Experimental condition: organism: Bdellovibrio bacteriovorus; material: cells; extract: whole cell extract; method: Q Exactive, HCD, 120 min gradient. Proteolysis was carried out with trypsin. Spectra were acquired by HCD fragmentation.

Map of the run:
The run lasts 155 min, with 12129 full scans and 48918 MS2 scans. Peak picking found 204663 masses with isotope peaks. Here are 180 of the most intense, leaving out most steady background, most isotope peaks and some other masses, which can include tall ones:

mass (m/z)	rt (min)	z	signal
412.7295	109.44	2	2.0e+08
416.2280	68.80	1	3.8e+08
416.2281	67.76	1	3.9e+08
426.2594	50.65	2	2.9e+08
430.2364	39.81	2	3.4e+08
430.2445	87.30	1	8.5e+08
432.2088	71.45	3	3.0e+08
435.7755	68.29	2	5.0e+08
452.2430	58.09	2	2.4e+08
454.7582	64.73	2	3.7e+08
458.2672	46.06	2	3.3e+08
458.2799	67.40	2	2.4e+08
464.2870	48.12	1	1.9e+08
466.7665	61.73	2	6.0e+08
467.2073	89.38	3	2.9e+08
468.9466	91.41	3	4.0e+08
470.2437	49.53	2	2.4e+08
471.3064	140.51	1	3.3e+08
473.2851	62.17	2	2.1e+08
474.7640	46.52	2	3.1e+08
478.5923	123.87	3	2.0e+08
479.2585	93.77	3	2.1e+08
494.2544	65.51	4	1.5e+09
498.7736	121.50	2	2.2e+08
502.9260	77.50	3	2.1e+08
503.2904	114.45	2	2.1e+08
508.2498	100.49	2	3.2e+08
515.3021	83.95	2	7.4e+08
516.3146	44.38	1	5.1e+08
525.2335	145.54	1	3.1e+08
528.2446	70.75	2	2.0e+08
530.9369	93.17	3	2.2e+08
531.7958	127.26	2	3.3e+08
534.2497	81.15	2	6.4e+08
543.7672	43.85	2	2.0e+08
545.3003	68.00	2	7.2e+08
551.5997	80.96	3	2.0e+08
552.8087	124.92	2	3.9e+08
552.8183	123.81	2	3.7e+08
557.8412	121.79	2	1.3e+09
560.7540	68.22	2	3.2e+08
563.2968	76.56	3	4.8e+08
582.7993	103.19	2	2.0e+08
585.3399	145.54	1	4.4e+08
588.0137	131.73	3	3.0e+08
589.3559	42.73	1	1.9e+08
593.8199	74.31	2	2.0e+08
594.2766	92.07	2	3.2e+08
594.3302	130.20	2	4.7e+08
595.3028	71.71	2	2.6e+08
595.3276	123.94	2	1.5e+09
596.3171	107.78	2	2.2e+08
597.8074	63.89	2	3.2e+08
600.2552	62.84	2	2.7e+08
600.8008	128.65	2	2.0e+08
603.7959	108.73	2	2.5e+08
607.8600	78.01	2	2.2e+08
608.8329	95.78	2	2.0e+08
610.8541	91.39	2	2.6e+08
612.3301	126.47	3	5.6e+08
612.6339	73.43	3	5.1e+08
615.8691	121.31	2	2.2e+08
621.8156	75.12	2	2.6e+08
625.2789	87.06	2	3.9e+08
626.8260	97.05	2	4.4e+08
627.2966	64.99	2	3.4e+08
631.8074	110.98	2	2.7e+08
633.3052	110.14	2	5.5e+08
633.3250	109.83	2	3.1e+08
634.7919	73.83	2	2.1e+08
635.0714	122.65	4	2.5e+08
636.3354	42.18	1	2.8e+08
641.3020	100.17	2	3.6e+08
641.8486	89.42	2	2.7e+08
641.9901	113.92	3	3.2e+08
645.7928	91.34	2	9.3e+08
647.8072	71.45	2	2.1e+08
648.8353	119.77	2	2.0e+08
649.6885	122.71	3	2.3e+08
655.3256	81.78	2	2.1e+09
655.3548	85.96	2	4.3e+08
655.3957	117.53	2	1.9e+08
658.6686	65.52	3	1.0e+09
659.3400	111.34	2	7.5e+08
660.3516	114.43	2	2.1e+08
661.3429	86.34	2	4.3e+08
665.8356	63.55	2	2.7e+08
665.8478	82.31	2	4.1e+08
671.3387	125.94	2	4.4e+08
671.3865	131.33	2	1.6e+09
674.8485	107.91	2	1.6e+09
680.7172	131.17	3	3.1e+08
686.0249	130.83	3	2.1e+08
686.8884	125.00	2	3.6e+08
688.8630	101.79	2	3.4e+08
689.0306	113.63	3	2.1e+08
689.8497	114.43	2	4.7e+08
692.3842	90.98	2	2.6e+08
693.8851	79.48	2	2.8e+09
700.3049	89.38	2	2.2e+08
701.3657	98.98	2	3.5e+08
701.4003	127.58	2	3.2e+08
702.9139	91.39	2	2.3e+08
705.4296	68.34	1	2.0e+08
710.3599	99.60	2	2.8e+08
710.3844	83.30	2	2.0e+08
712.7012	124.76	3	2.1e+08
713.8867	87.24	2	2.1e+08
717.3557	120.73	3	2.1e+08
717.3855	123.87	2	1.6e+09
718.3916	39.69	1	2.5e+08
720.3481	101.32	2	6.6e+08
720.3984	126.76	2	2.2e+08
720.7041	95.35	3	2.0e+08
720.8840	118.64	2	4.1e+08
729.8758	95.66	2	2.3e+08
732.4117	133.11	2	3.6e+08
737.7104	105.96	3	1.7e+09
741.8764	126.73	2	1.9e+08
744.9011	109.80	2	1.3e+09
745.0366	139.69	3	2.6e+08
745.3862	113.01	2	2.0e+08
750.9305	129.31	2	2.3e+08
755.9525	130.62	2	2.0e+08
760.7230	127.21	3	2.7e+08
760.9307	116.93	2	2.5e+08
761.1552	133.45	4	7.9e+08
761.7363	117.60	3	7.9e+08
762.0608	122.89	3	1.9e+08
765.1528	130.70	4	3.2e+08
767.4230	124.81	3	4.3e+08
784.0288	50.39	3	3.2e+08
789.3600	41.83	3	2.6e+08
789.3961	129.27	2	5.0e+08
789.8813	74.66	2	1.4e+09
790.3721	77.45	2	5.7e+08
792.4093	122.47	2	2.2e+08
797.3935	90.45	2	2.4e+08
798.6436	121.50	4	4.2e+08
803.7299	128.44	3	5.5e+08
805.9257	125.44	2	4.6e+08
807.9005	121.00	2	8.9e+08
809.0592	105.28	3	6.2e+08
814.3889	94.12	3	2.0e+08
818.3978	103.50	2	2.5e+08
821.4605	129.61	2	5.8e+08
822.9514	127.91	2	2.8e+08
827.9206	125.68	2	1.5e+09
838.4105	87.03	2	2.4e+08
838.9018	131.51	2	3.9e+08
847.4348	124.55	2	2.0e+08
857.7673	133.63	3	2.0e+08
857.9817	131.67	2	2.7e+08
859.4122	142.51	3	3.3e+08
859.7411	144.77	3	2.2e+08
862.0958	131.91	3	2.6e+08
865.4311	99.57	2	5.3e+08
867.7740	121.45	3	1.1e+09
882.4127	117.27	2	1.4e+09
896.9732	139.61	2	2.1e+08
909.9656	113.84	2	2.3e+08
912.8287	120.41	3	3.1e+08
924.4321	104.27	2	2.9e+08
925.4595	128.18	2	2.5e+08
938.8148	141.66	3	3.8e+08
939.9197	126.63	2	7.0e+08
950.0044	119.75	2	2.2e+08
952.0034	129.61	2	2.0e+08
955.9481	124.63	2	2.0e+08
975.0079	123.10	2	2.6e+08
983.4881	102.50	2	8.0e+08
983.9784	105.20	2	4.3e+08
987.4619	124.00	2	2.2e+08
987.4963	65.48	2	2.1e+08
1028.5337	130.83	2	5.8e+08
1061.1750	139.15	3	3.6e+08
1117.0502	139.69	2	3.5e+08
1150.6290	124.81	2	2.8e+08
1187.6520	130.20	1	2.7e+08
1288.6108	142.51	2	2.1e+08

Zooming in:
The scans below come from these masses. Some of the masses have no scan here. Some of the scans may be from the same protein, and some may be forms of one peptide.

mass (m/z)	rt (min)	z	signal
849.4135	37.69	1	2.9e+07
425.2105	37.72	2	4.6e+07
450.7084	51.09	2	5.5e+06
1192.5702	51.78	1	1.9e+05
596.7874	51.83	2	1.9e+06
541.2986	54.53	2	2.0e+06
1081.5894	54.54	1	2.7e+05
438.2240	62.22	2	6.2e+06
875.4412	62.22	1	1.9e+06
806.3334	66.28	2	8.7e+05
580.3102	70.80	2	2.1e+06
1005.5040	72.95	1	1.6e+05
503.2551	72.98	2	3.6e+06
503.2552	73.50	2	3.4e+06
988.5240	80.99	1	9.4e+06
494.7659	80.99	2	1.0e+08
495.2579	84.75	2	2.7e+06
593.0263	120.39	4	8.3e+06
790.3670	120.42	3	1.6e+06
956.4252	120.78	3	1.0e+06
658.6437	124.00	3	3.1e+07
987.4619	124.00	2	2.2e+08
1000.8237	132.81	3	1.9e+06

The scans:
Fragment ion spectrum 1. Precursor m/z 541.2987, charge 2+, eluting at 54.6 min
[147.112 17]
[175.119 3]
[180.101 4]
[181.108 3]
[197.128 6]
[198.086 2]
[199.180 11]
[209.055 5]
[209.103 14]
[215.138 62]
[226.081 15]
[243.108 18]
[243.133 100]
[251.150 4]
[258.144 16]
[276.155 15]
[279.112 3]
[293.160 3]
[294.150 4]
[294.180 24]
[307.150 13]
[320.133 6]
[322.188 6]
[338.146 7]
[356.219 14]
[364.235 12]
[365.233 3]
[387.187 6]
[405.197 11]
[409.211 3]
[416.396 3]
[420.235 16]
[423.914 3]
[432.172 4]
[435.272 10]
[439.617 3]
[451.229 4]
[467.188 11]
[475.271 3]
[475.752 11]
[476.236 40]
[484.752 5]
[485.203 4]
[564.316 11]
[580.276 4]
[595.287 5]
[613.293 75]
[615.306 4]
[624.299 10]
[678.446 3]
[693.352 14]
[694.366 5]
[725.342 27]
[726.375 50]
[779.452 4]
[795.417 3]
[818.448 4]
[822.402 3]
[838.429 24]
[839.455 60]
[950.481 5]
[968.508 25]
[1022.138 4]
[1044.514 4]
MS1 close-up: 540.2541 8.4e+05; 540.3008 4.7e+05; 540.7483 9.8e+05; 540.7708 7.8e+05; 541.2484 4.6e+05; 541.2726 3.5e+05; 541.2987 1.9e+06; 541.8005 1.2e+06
Fragment assignments: 147.112 -> y1 | 276.155 -> y2 | 405.197 -> y3 | 476.236 -> y4 | 613.293 -> y5 | 307.150 -> y5++ | 726.375 -> y6 | 839.455 -> y7 | 420.235 -> y7++ | 968.508 -> y8 | 484.752 -> y8++ | 243.133 -> b2 | 356.219 -> b3 | 258.144 -> y2-H2O | 387.187 -> y3-H2O | 595.287 -> y5-H2O | 950.481 -> y8-H2O | 475.752 -> y8-H2O++ | 215.138 -> a2 | 181.108 -> internal-HA-CO | 209.103 -> internal-HA | 251.150 -> internal-IH | 320.133 -> internal-HAE-H2O | 322.188 -> internal-IHA | 338.146 -> internal-HAE | 364.235 -> internal-IIH | 435.272 -> internal-IIHA | 451.229 -> internal-IHAE | 467.188 -> internal-HAEE
Putative IDs:
- LEIIHAEEK (99%)

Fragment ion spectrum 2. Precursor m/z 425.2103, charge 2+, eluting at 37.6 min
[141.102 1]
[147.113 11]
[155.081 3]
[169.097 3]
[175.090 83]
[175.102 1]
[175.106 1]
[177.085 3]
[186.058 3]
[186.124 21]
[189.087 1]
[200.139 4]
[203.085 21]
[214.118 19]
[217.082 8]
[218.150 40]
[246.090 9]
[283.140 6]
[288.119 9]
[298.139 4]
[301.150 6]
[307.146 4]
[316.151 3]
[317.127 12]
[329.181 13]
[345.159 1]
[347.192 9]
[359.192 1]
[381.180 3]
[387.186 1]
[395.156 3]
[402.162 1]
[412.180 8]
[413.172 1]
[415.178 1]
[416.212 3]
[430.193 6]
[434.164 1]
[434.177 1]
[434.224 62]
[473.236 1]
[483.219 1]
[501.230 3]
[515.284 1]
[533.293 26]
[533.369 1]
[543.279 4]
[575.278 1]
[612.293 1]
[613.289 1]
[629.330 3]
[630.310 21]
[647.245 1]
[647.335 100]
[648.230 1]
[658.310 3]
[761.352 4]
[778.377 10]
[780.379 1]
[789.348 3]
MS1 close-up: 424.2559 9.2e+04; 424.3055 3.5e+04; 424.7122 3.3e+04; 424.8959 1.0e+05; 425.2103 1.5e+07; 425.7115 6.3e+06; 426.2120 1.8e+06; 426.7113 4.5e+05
Fragment assignments: 147.113 -> y1 | 218.150 -> y2 | 347.192 -> y3 | 434.224 -> y4 | 533.293 -> y5 | 647.335 -> y6 | 778.377 -> y7 | 203.085 -> b2 | 317.127 -> b3 | 200.139 -> y2-H2O | 329.181 -> y3-H2O | 416.212 -> y4-H2O | 515.284 -> y5-H2O | 629.330 -> y6-H2O | 630.310 -> y6-NH3 | 761.352 -> y7-NH3 | 381.180 -> y7-NH3++ | 175.090 -> a2 | 186.124 -> internal-NV-CO | 189.087 -> internal-SE-CO | 214.118 -> internal-NV | 217.082 -> internal-SE | 246.090 -> internal-MN | 283.140 -> internal-NVS-H2O | 288.119 -> internal-SEA | 298.139 -> internal-VSE-H2O | 301.150 -> internal-NVS | 316.151 -> internal-VSE | 345.159 -> internal-MNV | 387.186 -> internal-VSEA | 430.193 -> internal-NVSE
Putative IDs:
- AMNVSEAK (99%)

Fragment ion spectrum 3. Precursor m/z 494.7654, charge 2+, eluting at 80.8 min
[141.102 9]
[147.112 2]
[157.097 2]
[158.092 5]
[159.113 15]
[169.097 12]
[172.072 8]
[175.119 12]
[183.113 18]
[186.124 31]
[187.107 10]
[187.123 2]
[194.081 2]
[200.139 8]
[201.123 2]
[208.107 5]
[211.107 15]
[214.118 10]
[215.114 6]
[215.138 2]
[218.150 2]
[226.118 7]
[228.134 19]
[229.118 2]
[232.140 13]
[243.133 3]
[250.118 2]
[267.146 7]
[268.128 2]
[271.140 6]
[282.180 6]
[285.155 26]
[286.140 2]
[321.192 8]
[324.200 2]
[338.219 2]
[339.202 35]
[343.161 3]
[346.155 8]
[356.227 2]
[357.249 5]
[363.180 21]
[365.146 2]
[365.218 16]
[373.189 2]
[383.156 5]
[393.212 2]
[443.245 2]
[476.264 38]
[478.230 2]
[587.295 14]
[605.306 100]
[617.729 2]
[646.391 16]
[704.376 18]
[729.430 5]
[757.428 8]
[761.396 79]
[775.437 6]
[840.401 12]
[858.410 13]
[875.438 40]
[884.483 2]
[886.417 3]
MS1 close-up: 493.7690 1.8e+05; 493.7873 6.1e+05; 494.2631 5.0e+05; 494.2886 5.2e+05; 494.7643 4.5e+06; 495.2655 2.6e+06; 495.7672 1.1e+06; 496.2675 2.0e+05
Fragment assignments: 175.119 -> y1 | 232.140 -> y2 | 363.180 -> y3 | 476.264 -> y4 | 605.306 -> y5 | 704.376 -> y6 | 761.396 -> y7 | 875.438 -> y8 | 228.134 -> b2 | 285.155 -> b3 | 158.092 -> y1-NH3 | 215.114 -> y2-NH3 | 346.155 -> y3-NH3 | 587.295 -> y5-H2O | 858.410 -> y8-NH3 | 211.107 -> b2-NH3 | 267.146 -> b3-H2O | 268.128 -> b3-NH3 | 200.139 -> a2 | 157.097 -> internal-GV | 172.072 -> internal-NG | 201.123 -> internal-VE-CO | 215.138 -> internal-EL-CO | 229.118 -> internal-VE | 243.133 -> internal-EL | 271.140 -> internal-NGV | 286.140 -> internal-GVE
Putative IDs:
- LNGVELMGR (99%)

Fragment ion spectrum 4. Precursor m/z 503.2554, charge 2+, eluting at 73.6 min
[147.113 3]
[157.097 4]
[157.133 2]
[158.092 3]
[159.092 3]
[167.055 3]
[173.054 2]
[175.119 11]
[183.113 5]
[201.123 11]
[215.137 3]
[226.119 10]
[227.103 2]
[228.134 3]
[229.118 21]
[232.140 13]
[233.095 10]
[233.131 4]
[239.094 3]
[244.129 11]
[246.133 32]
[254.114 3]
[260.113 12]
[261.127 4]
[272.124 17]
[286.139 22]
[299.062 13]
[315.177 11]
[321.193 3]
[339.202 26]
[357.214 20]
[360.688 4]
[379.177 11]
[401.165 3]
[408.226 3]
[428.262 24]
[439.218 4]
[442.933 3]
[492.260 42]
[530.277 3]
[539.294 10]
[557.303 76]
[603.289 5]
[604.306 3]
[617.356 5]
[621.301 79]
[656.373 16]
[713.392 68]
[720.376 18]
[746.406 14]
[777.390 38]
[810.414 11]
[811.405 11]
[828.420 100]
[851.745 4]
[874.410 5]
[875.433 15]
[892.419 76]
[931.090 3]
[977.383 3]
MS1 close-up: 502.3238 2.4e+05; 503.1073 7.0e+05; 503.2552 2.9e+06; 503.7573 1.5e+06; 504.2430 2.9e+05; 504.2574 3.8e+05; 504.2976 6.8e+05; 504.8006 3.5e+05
Against scan 3, the neutral mass is about 16.98 Da heavier. Recurring here: that scan's y1 and y2. Moved by the same mass: that scan's y8 to 892.419.
Fragment assignments: 175.119 -> y1 | 232.140 -> y2 | 379.177 -> y3 | 492.260 -> y4 | 621.301 -> y5 | 720.376 -> y6 | 360.688 -> y6++ | 777.390 -> y7 | 892.419 -> y8 | 229.118 -> b2 | 286.139 -> b3 | 158.092 -> y1-NH3 | 315.177 -> y3-CH4SO | 428.262 -> y4-CH4SO | 557.303 -> y5-CH4SO | 603.289 -> y5-H2O | 656.373 -> y6-CH4SO | 713.392 -> y7-CH4SO | 828.420 -> y8-CH4SO | 874.410 -> y8-H2O | 201.123 -> a2 | 272.124 -> internal-N(deam)GV | 401.165 -> internal-N(deam)GVE
Putative IDs:
- LN(deam)GVELM(ox)GR (99%)

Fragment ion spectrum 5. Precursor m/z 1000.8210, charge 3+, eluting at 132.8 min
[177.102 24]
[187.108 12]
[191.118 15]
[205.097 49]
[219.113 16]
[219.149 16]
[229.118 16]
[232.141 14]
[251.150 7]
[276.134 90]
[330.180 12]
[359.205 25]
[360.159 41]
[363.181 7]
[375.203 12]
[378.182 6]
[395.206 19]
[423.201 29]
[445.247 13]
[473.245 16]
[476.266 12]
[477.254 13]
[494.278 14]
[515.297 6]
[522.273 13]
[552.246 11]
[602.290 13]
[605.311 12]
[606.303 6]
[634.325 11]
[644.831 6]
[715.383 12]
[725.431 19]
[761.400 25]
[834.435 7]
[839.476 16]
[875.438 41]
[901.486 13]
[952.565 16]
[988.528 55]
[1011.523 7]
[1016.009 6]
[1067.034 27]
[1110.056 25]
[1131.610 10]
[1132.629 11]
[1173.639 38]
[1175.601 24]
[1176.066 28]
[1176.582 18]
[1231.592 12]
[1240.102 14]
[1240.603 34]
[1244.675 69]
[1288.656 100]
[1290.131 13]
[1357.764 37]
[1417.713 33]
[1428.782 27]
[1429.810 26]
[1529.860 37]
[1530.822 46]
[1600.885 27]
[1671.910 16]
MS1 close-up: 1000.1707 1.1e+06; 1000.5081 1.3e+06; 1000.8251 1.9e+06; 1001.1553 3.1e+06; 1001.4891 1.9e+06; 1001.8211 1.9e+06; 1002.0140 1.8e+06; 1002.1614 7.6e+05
Compared with scan 3, this peptide measures about 2011.92 Da heavier. Shared peaks include scan 3's y2, y3, y4, y5, y7 and y8.
Fragment assignments: 232.141 -> y2 | 363.181 -> y3 | 476.266 -> y4 | 605.311 -> y5 | 761.400 -> y7 | 875.438 -> y8 | 988.528 -> y9 | 1173.639 -> y10 | 1244.675 -> y11 | 1357.764 -> y12 | 1428.782 -> y13 | 1529.860 -> y14 | 1600.885 -> y15 | 1671.910 -> y16 | 1016.009 -> y19++ | 1110.056 -> y21++ | 1240.102 -> y23++ | 205.097 -> b2 | 276.134 -> b3 | 423.201 -> b4 | 522.273 -> b5 | 1231.592 -> y23-NH3++ | 177.102 -> a2 | 395.206 -> a4 | 494.278 -> a5 | 191.118 -> internal-FA-CO | 219.113 -> internal-FA | 229.118 -> internal-VE | 360.159 -> internal-VEM | 473.245 -> internal-VELM | 1240.603 -> y23++ isotope
Putative IDs:
- GFAFVEMSTDDEAATAIAK(cam)LNGVELMGR (90%)

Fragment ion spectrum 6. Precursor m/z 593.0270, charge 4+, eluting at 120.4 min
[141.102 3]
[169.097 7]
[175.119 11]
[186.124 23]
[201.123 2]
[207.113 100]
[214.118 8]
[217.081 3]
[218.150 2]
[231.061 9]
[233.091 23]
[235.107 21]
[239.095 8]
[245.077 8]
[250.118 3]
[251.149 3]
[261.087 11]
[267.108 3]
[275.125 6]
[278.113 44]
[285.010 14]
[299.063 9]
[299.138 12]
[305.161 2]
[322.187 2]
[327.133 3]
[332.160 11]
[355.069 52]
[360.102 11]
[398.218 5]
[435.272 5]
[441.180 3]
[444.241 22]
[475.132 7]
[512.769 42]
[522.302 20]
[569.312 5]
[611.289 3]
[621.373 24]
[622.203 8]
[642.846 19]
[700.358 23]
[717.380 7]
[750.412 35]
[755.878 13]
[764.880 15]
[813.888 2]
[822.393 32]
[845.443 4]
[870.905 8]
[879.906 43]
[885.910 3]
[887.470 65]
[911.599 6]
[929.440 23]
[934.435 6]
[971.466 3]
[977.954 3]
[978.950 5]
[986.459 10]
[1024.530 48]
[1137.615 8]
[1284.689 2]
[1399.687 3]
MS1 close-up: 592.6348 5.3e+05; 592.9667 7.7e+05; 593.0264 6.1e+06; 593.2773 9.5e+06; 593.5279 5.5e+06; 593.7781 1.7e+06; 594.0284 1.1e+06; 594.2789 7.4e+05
Fragment assignments: 175.119 -> y1 | 322.187 -> y2 | 435.272 -> y3 | 522.302 -> y4 | 621.373 -> y5 | 750.412 -> y6 | 887.470 -> y7 | 444.241 -> y7++ | 1024.530 -> y8 | 512.769 -> y8++ | 1137.615 -> y9 | 569.312 -> y9++ | 1284.689 -> y10 | 642.846 -> y10++ | 700.358 -> y11++ | 764.880 -> y12++ | 822.393 -> y13++ | 879.906 -> y14++ | 929.440 -> y15++ | 986.459 -> y16++ | 235.107 -> b2 | 305.161 -> y2-NH3 | 755.878 -> y12-H2O++ | 813.888 -> y13-NH3++ | 870.905 -> y14-H2O++ | 977.954 -> y16-NH3++ | 207.113 -> a2 | 186.124 -> internal-NV-CO | 201.123 -> internal-SL | 214.118 -> internal-NV | 217.081 -> internal-DE-CO | 231.061 -> internal-DD | 245.077 -> internal-DE | 250.118 -> internal-YN-CO | 251.149 -> internal-IH | 267.108 -> internal-HE | 275.125 -> internal-HH | 278.113 -> internal-YN | 299.138 -> internal-YY-CO | 327.133 -> internal-YY | 360.102 -> internal-DDE | 398.218 -> internal-FIH | 441.180 -> internal-YYN | 475.132 -> internal-DDED
Putative IDs:
- AYYNVDDEDFIHHEVSLFR (99%)

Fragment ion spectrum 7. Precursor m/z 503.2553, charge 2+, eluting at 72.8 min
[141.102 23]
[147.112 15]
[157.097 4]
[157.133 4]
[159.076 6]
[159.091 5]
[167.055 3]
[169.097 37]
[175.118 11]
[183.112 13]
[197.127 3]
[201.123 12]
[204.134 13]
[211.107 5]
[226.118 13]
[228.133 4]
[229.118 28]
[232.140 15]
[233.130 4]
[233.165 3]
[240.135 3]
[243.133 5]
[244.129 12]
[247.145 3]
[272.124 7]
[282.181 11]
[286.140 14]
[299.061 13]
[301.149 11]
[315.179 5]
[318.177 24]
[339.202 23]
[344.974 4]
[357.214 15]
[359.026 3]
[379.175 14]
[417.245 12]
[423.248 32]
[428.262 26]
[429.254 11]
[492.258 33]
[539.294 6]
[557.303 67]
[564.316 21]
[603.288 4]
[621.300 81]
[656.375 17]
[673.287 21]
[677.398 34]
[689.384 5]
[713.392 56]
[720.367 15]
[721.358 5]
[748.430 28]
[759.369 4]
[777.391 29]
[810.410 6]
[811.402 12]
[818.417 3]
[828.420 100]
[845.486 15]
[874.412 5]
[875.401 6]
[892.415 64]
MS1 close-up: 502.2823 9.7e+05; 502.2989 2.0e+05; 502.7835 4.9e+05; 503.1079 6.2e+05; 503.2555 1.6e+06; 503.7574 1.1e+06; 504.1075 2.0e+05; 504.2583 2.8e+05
Same precursor as scan 4. The peaks in common include scan 4's y1, y2, y3, y4, y5, y6, y7 and y8.
Fragment assignments: 175.118 -> y1 | 232.140 -> y2 | 379.175 -> y3 | 492.258 -> y4 | 621.300 -> y5 | 720.367 -> y6 | 777.391 -> y7 | 892.415 -> y8 | 229.118 -> b2 | 286.140 -> b3 | 315.179 -> y3-CH4SO | 428.262 -> y4-CH4SO | 557.303 -> y5-CH4SO | 603.288 -> y5-H2O | 656.375 -> y6-CH4SO | 713.392 -> y7-CH4SO | 828.420 -> y8-CH4SO | 874.412 -> y8-H2O | 211.107 -> b2-H2O | 201.123 -> a2 | 272.124 -> internal-N(deam)GV
Putative IDs:
- LN(deam)GVELM(ox)GR (99%)

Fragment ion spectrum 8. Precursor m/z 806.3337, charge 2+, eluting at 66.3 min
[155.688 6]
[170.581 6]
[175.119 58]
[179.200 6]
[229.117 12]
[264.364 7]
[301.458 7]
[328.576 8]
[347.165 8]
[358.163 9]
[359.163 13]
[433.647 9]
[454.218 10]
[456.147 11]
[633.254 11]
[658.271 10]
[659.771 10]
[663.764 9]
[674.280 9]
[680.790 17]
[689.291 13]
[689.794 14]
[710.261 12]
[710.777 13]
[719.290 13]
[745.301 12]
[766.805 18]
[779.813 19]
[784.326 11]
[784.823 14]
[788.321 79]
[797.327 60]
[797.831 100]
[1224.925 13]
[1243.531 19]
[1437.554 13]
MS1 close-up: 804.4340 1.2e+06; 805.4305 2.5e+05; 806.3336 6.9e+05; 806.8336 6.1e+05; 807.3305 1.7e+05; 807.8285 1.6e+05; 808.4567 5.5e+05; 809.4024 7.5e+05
Fragment assignments: -
Putative IDs: none found

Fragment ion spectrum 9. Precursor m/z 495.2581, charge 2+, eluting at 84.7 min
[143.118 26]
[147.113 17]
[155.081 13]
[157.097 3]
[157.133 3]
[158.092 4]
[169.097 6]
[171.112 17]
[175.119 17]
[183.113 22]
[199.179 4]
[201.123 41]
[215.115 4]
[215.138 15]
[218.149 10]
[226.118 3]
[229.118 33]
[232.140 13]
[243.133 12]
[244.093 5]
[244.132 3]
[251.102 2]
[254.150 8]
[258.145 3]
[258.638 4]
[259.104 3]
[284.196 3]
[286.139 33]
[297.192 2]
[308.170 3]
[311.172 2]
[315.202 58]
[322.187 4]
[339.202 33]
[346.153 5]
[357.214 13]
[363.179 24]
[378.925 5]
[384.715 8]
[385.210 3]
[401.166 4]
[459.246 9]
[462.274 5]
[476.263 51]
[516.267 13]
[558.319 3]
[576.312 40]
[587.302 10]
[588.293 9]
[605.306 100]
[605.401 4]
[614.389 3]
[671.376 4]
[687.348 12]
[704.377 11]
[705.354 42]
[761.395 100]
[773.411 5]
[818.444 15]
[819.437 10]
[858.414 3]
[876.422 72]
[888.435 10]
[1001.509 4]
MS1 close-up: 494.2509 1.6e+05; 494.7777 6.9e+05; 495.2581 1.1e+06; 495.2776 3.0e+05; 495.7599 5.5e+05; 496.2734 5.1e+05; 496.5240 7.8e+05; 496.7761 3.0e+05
Relative to scan 3, this peptide measures about 0.99 Da heavier. The peaks in common include that scan's y1, y2, y3, y4, y5, y6 and y7. Moved by the same mass: that scan's b2 to 229.118, b3 to 286.139, y8 to 876.422.
Fragment assignments: 175.119 -> y1 | 232.140 -> y2 | 363.179 -> y3 | 476.263 -> y4 | 605.306 -> y5 | 704.377 -> y6 | 761.395 -> y7 | 876.422 -> y8 | 229.118 -> b2 | 286.139 -> b3 | 385.210 -> b4 | 158.092 -> y1-NH3 | 215.115 -> y2-NH3 | 346.153 -> y3-NH3 | 587.302 -> y5-H2O | 687.348 -> y6-NH3 | 858.414 -> y8-H2O | 201.123 -> a2 | 258.145 -> a3 | 357.214 -> a4 | 157.097 -> internal-GV | 215.138 -> internal-EL-CO | 243.133 -> internal-EL | 401.166 -> internal-N(deam)GVE
Putative IDs:
- LN(deam)GVELMGR (99%)

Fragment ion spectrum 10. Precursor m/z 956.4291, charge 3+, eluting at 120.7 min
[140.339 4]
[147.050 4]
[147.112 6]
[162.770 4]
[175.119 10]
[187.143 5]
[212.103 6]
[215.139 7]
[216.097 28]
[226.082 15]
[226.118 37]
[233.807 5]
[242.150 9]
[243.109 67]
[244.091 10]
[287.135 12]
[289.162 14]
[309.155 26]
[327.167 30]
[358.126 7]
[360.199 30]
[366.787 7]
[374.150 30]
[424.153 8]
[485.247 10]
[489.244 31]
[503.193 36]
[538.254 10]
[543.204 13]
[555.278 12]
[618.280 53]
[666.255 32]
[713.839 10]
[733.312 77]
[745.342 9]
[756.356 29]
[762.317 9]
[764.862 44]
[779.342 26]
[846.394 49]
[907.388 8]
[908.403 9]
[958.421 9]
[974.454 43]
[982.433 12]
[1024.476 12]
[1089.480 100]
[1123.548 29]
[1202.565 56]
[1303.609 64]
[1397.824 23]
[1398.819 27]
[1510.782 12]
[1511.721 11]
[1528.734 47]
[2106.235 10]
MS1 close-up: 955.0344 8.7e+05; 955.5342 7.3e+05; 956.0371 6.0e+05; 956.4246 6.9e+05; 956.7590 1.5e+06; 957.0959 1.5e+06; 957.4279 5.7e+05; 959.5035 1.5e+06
Fragment assignments: 175.119 -> y1 | 289.162 -> y2 | 360.199 -> y3 | 489.244 -> y4 | 618.280 -> y5 | 733.312 -> y6 | 846.394 -> y7 | 974.454 -> y8 | 1089.480 -> y9 | 1202.565 -> y10 | 1303.609 -> y11 | 1528.734 -> y13 | 764.862 -> y13++ | 243.109 -> b2 | 374.150 -> b3 | 503.193 -> b4 | 666.255 -> b5 | 779.342 -> b6 | 756.356 -> y13-NH3++ | 226.082 -> b2-NH3 | 762.317 -> b6-NH3 | 187.143 -> internal-TL-CO | 215.139 -> internal-TL | 216.097 -> internal-QD-CO | 226.118 -> internal-PQ | 242.150 -> internal-LQ | 244.091 -> internal-QD | 309.155 -> internal-PQT-H2O | 327.167 -> internal-PQT | 424.153 -> internal-MEY | 555.278 -> internal-PQTLD
Putative IDs:
- NQMEYLQDTTDPQTLDQIDEEANR (99%)

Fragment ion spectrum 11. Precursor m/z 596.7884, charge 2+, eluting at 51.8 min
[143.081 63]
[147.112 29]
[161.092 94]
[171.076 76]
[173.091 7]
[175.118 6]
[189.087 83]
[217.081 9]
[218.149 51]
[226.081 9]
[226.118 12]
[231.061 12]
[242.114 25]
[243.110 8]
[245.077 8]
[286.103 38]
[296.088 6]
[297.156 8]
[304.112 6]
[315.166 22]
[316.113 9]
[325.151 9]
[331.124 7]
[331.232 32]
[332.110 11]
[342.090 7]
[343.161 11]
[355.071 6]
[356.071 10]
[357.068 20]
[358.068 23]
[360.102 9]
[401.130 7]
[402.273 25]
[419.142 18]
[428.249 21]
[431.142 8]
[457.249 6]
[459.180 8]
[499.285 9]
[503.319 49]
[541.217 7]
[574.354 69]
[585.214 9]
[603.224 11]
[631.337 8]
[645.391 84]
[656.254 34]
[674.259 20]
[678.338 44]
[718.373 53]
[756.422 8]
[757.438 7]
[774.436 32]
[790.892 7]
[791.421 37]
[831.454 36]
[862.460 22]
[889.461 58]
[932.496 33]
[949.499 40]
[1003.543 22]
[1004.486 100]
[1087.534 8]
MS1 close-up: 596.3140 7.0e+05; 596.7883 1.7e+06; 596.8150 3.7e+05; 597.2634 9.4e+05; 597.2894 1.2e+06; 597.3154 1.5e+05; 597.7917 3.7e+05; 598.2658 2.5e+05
Fragment assignments: 147.112 -> y1 | 218.149 -> y2 | 331.232 -> y3 | 402.273 -> y4 | 503.319 -> y5 | 574.354 -> y6 | 645.391 -> y7 | 774.436 -> y8 | 889.461 -> y9 | 1004.486 -> y10 | 189.087 -> b2 | 304.112 -> b3 | 419.142 -> b4 | 756.422 -> y8-H2O | 1087.534 -> y11-H2O | 171.076 -> b2-H2O | 286.103 -> b3-H2O | 401.130 -> b4-H2O | 161.092 -> a2 | 143.081 -> internal-AA | 173.091 -> internal-AT | 217.081 -> internal-TD | 231.061 -> internal-DD | 245.077 -> internal-DE | 315.166 -> internal-AATA | 316.113 -> internal-DEA | 332.110 -> internal-TDD | 342.090 -> internal-DDE-H2O | 360.102 -> internal-DDE | 431.142 -> internal-DDEA
Putative IDs:
- STDDEAATAIAK (99%)

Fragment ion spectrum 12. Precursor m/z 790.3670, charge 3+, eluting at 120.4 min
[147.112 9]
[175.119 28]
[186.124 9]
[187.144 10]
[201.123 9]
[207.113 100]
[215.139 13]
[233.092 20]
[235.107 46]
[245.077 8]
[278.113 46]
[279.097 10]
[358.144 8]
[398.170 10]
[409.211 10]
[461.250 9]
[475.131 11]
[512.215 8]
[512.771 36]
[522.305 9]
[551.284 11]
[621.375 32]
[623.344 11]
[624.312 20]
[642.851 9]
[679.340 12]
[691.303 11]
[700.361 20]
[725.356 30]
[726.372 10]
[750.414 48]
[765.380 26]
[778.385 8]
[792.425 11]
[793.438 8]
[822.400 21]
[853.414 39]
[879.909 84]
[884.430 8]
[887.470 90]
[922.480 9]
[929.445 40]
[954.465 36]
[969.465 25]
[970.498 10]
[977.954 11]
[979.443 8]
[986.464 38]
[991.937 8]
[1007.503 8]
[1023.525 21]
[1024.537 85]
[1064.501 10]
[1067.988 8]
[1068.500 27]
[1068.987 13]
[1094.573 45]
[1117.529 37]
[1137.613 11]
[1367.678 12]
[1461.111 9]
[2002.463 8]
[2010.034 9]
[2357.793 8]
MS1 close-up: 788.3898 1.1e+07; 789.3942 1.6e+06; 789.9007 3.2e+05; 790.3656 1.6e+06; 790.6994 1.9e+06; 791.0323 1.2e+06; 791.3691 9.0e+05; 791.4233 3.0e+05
Same neutral mass as scan 6, at another charge and at about the same time. Recurring here: scan 6's y8++, y9, y10++, y11++, y13++, y14++, y15++ and y16++.
Fragment assignments: 175.119 -> y1 | 522.305 -> y4 | 621.375 -> y5 | 750.414 -> y6 | 887.470 -> y7 | 1024.537 -> y8 | 512.771 -> y8++ | 1137.613 -> y9 | 642.851 -> y10++ | 700.361 -> y11++ | 822.400 -> y13++ | 879.909 -> y14++ | 929.445 -> y15++ | 986.464 -> y16++ | 1067.988 -> y17++ | 235.107 -> b2 | 398.170 -> b3 | 512.215 -> b4 | 1007.503 -> y8-NH3 | 977.954 -> y16-NH3++ | 207.113 -> a2 | 201.123 -> internal-SL | 245.077 -> internal-DE | 278.113 -> internal-YN | 475.131 -> internal-DDED
Putative IDs:
- AYYNVDDEDFIHHEVSLFR (99%)

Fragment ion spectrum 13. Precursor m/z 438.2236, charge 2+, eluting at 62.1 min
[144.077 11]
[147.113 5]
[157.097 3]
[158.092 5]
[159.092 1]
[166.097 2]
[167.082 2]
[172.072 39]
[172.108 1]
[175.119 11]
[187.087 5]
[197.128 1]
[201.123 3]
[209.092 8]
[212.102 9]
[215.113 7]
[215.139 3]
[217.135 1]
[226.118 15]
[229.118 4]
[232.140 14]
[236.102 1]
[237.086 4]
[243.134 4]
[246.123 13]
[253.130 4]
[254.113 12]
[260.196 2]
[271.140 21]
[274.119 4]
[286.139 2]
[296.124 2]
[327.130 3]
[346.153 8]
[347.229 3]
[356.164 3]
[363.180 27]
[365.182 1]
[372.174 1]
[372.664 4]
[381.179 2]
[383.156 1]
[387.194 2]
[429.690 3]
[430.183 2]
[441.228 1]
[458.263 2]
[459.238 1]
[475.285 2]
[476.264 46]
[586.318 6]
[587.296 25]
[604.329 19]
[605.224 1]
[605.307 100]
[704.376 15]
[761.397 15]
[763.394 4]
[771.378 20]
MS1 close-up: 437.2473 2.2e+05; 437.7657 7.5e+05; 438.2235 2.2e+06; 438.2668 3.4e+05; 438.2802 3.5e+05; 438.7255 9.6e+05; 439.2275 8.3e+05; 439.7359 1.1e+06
Relative to scan 3, this peptide measures about 113.08 Da lighter. The peaks in common include that scan's y1, y2, y3, y4, y5, y6 and y7. Shifted by that mass: that scan's b3 to 172.072 (b2 here).
Fragment assignments: 175.119 -> y1 | 232.140 -> y2 | 363.180 -> y3 | 476.264 -> y4 | 605.307 -> y5 | 704.376 -> y6 | 761.397 -> y7 | 172.072 -> b2 | 271.140 -> b3 | 158.092 -> y1-NH3 | 215.113 -> y2-NH3 | 346.153 -> y3-NH3 | 459.238 -> y4-NH3 | 587.296 -> y5-H2O | 253.130 -> b3-H2O | 254.113 -> b3-NH3 | 383.156 -> b4-NH3 | 144.077 -> a2 | 157.097 -> internal-GV | 201.123 -> internal-VE-CO | 215.139 -> internal-EL-CO | 229.118 -> internal-VE | 243.134 -> internal-EL | 286.139 -> internal-GVE
Putative IDs:
- NGVELMGR (99%)

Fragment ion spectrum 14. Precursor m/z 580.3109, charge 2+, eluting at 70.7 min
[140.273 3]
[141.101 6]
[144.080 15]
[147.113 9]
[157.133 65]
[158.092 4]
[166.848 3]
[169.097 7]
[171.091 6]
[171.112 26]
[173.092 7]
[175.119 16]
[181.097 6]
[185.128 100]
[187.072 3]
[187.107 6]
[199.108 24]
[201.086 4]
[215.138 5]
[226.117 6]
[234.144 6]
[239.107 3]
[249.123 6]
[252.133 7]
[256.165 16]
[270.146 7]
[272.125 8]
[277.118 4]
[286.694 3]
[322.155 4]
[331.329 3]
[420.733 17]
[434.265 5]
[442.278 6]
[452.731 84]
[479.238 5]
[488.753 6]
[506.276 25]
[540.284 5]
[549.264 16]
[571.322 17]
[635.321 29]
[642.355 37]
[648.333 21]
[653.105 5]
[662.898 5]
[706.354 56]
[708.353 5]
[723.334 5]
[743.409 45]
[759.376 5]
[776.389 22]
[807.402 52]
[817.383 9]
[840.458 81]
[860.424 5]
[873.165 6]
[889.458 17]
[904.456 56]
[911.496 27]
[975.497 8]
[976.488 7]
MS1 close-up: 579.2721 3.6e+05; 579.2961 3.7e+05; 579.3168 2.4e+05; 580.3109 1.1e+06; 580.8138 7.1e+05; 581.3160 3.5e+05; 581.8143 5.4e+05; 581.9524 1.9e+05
Fragment assignments: 175.119 -> y1 | 322.155 -> y2 | 506.276 -> y4 | 635.321 -> y5 | 706.354 -> y6 | 807.402 -> y7 | 904.456 -> y8 | 452.731 -> y8++ | 975.497 -> y9 | 185.128 -> b2 | 256.165 -> b3 | 158.092 -> y1-NH3 | 442.278 -> y4-CH4SO | 571.322 -> y5-CH4SO | 642.355 -> y6-CH4SO | 743.409 -> y7-CH4SO | 840.458 -> y8-CH4SO | 420.733 -> y8-CH4SO++ | 911.496 -> y9-CH4SO | 157.133 -> a2 | 141.101 -> internal-AP-CO | 169.097 -> internal-AP | 171.112 -> internal-PT-CO | 173.092 -> internal-TA | 181.097 -> internal-PT-H2O | 199.108 -> internal-PT | 201.086 -> internal-AE | 252.133 -> internal-APT-H2O | 270.146 -> internal-APT | 272.125 -> internal-AEA
Putative IDs:
- ALAPTAEALM(ox)R (99%)

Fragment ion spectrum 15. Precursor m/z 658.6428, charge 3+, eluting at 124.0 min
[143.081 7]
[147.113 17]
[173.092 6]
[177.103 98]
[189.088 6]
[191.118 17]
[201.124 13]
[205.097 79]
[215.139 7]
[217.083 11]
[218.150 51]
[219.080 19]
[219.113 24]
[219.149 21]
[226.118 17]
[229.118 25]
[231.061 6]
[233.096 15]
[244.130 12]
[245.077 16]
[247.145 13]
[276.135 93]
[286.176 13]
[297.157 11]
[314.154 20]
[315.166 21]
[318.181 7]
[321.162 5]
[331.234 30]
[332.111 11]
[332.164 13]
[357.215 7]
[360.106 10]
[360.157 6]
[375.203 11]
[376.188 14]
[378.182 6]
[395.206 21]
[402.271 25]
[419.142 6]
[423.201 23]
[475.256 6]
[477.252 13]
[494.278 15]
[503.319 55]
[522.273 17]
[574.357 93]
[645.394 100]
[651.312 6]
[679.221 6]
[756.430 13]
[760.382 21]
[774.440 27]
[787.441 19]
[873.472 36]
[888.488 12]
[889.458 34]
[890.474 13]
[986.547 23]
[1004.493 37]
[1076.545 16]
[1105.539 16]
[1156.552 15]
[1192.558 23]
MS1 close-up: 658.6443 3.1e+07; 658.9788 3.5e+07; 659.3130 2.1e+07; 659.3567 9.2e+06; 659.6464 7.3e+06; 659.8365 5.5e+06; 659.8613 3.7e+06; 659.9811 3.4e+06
Relative to scan 11, this peptide measures about 781.34 Da heavier. Shared peaks include scan 11's y3, y4, y5, y6, y7, y8, y9 and y10.
Fragment assignments: 147.113 -> y1 | 218.150 -> y2 | 331.234 -> y3 | 402.271 -> y4 | 503.319 -> y5 | 574.357 -> y6 | 645.394 -> y7 | 774.440 -> y8 | 889.458 -> y9 | 1004.493 -> y10 | 1105.539 -> y11 | 205.097 -> b2 | 276.135 -> b3 | 423.201 -> b4 | 522.273 -> b5 | 651.312 -> b6 | 201.124 -> y2-NH3 | 756.430 -> y8-H2O | 177.103 -> a2 | 395.206 -> a4 | 494.278 -> a5 | 143.081 -> internal-AA | 173.092 -> internal-AT | 189.088 -> internal-ST | 191.118 -> internal-FA-CO | 217.083 -> internal-TD | 219.080 -> internal-MS | 219.113 -> internal-FA | 219.149 -> internal-FV-CO | 226.118 -> internal-AAT-H2O | 229.118 -> internal-VE | 231.061 -> internal-DD | 244.130 -> internal-AAT | 245.077 -> internal-DE | 247.145 -> internal-FV | 286.176 -> internal-TAI | 315.166 -> internal-AATA | 318.181 -> internal-AFV | 332.111 -> internal-TDD | 357.215 -> internal-ATAI | 360.106 -> internal-DDE | 360.157 -> internal-VEM | 376.188 -> internal-FVE | 419.142 -> internal-STDD
Putative IDs:
- GFAFVEMSTDDEAATAIAK (99%)

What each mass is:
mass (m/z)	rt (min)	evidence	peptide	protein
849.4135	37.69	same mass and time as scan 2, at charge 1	AMNVSEAK	rbpA
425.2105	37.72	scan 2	AMNVSEAK	rbpA
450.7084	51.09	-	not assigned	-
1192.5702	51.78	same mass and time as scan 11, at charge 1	STDDEAATAIAK	rbpA
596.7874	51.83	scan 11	STDDEAATAIAK	rbpA
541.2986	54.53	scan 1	LEIIHAEEK	YchJ-like middle NTF2-like domain-containing protein (Q6MNE2)
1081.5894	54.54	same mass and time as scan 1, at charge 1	LEIIHAEEK	YchJ-like middle NTF2-like domain-containing protein (Q6MNE2)
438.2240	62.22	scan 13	NGVELMGR	rbpA
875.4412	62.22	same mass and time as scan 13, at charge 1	NGVELMGR	rbpA
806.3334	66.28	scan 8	not assigned	-
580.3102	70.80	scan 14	ALAPTAEALM(ox)R	YchJ-like middle NTF2-like domain-containing protein (Q6MNE2)
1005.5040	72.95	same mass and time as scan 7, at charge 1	LN(deam)GVELM(ox)GR	rbpA
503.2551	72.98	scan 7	LN(deam)GVELM(ox)GR	rbpA
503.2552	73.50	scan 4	LN(deam)GVELM(ox)GR	rbpA
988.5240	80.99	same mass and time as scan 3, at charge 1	LNGVELMGR	rbpA
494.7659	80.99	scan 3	LNGVELMGR	rbpA
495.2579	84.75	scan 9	LN(deam)GVELMGR	rbpA
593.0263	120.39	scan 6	AYYNVDDEDFIHHEVSLFR	YchJ-like middle NTF2-like domain-containing protein (Q6MNE2)
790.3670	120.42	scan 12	AYYNVDDEDFIHHEVSLFR	YchJ-like middle NTF2-like domain-containing protein (Q6MNE2)
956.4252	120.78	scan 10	NQMEYLQDTTDPQTLDQIDEEANR	YchJ-like middle NTF2-like domain-containing protein (Q6MNE2)
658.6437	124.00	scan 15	GFAFVEMSTDDEAATAIAK	rbpA
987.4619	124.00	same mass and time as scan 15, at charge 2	GFAFVEMSTDDEAATAIAK	rbpA
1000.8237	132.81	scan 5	GFAFVEMSTDDEAATAIAK(cam)LNGVELMGR	rbpA

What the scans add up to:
- Scans 1, 6, 10, 12 and 14: 4 peptides of YchJ-like middle NTF2-like domain-containing protein (Bd1316, Q6MNE2). These scans cover residues 23-33, 42-65, 76-84 and 94-112 of its 131 residues.
- Scans 2, 3, 4, 5, 7, 9, 11, 13 and 15: 6 peptides of Putative RNA-binding protein (rbpA, Q6MN64). These scans cover residues 45-80 of its 116 residues.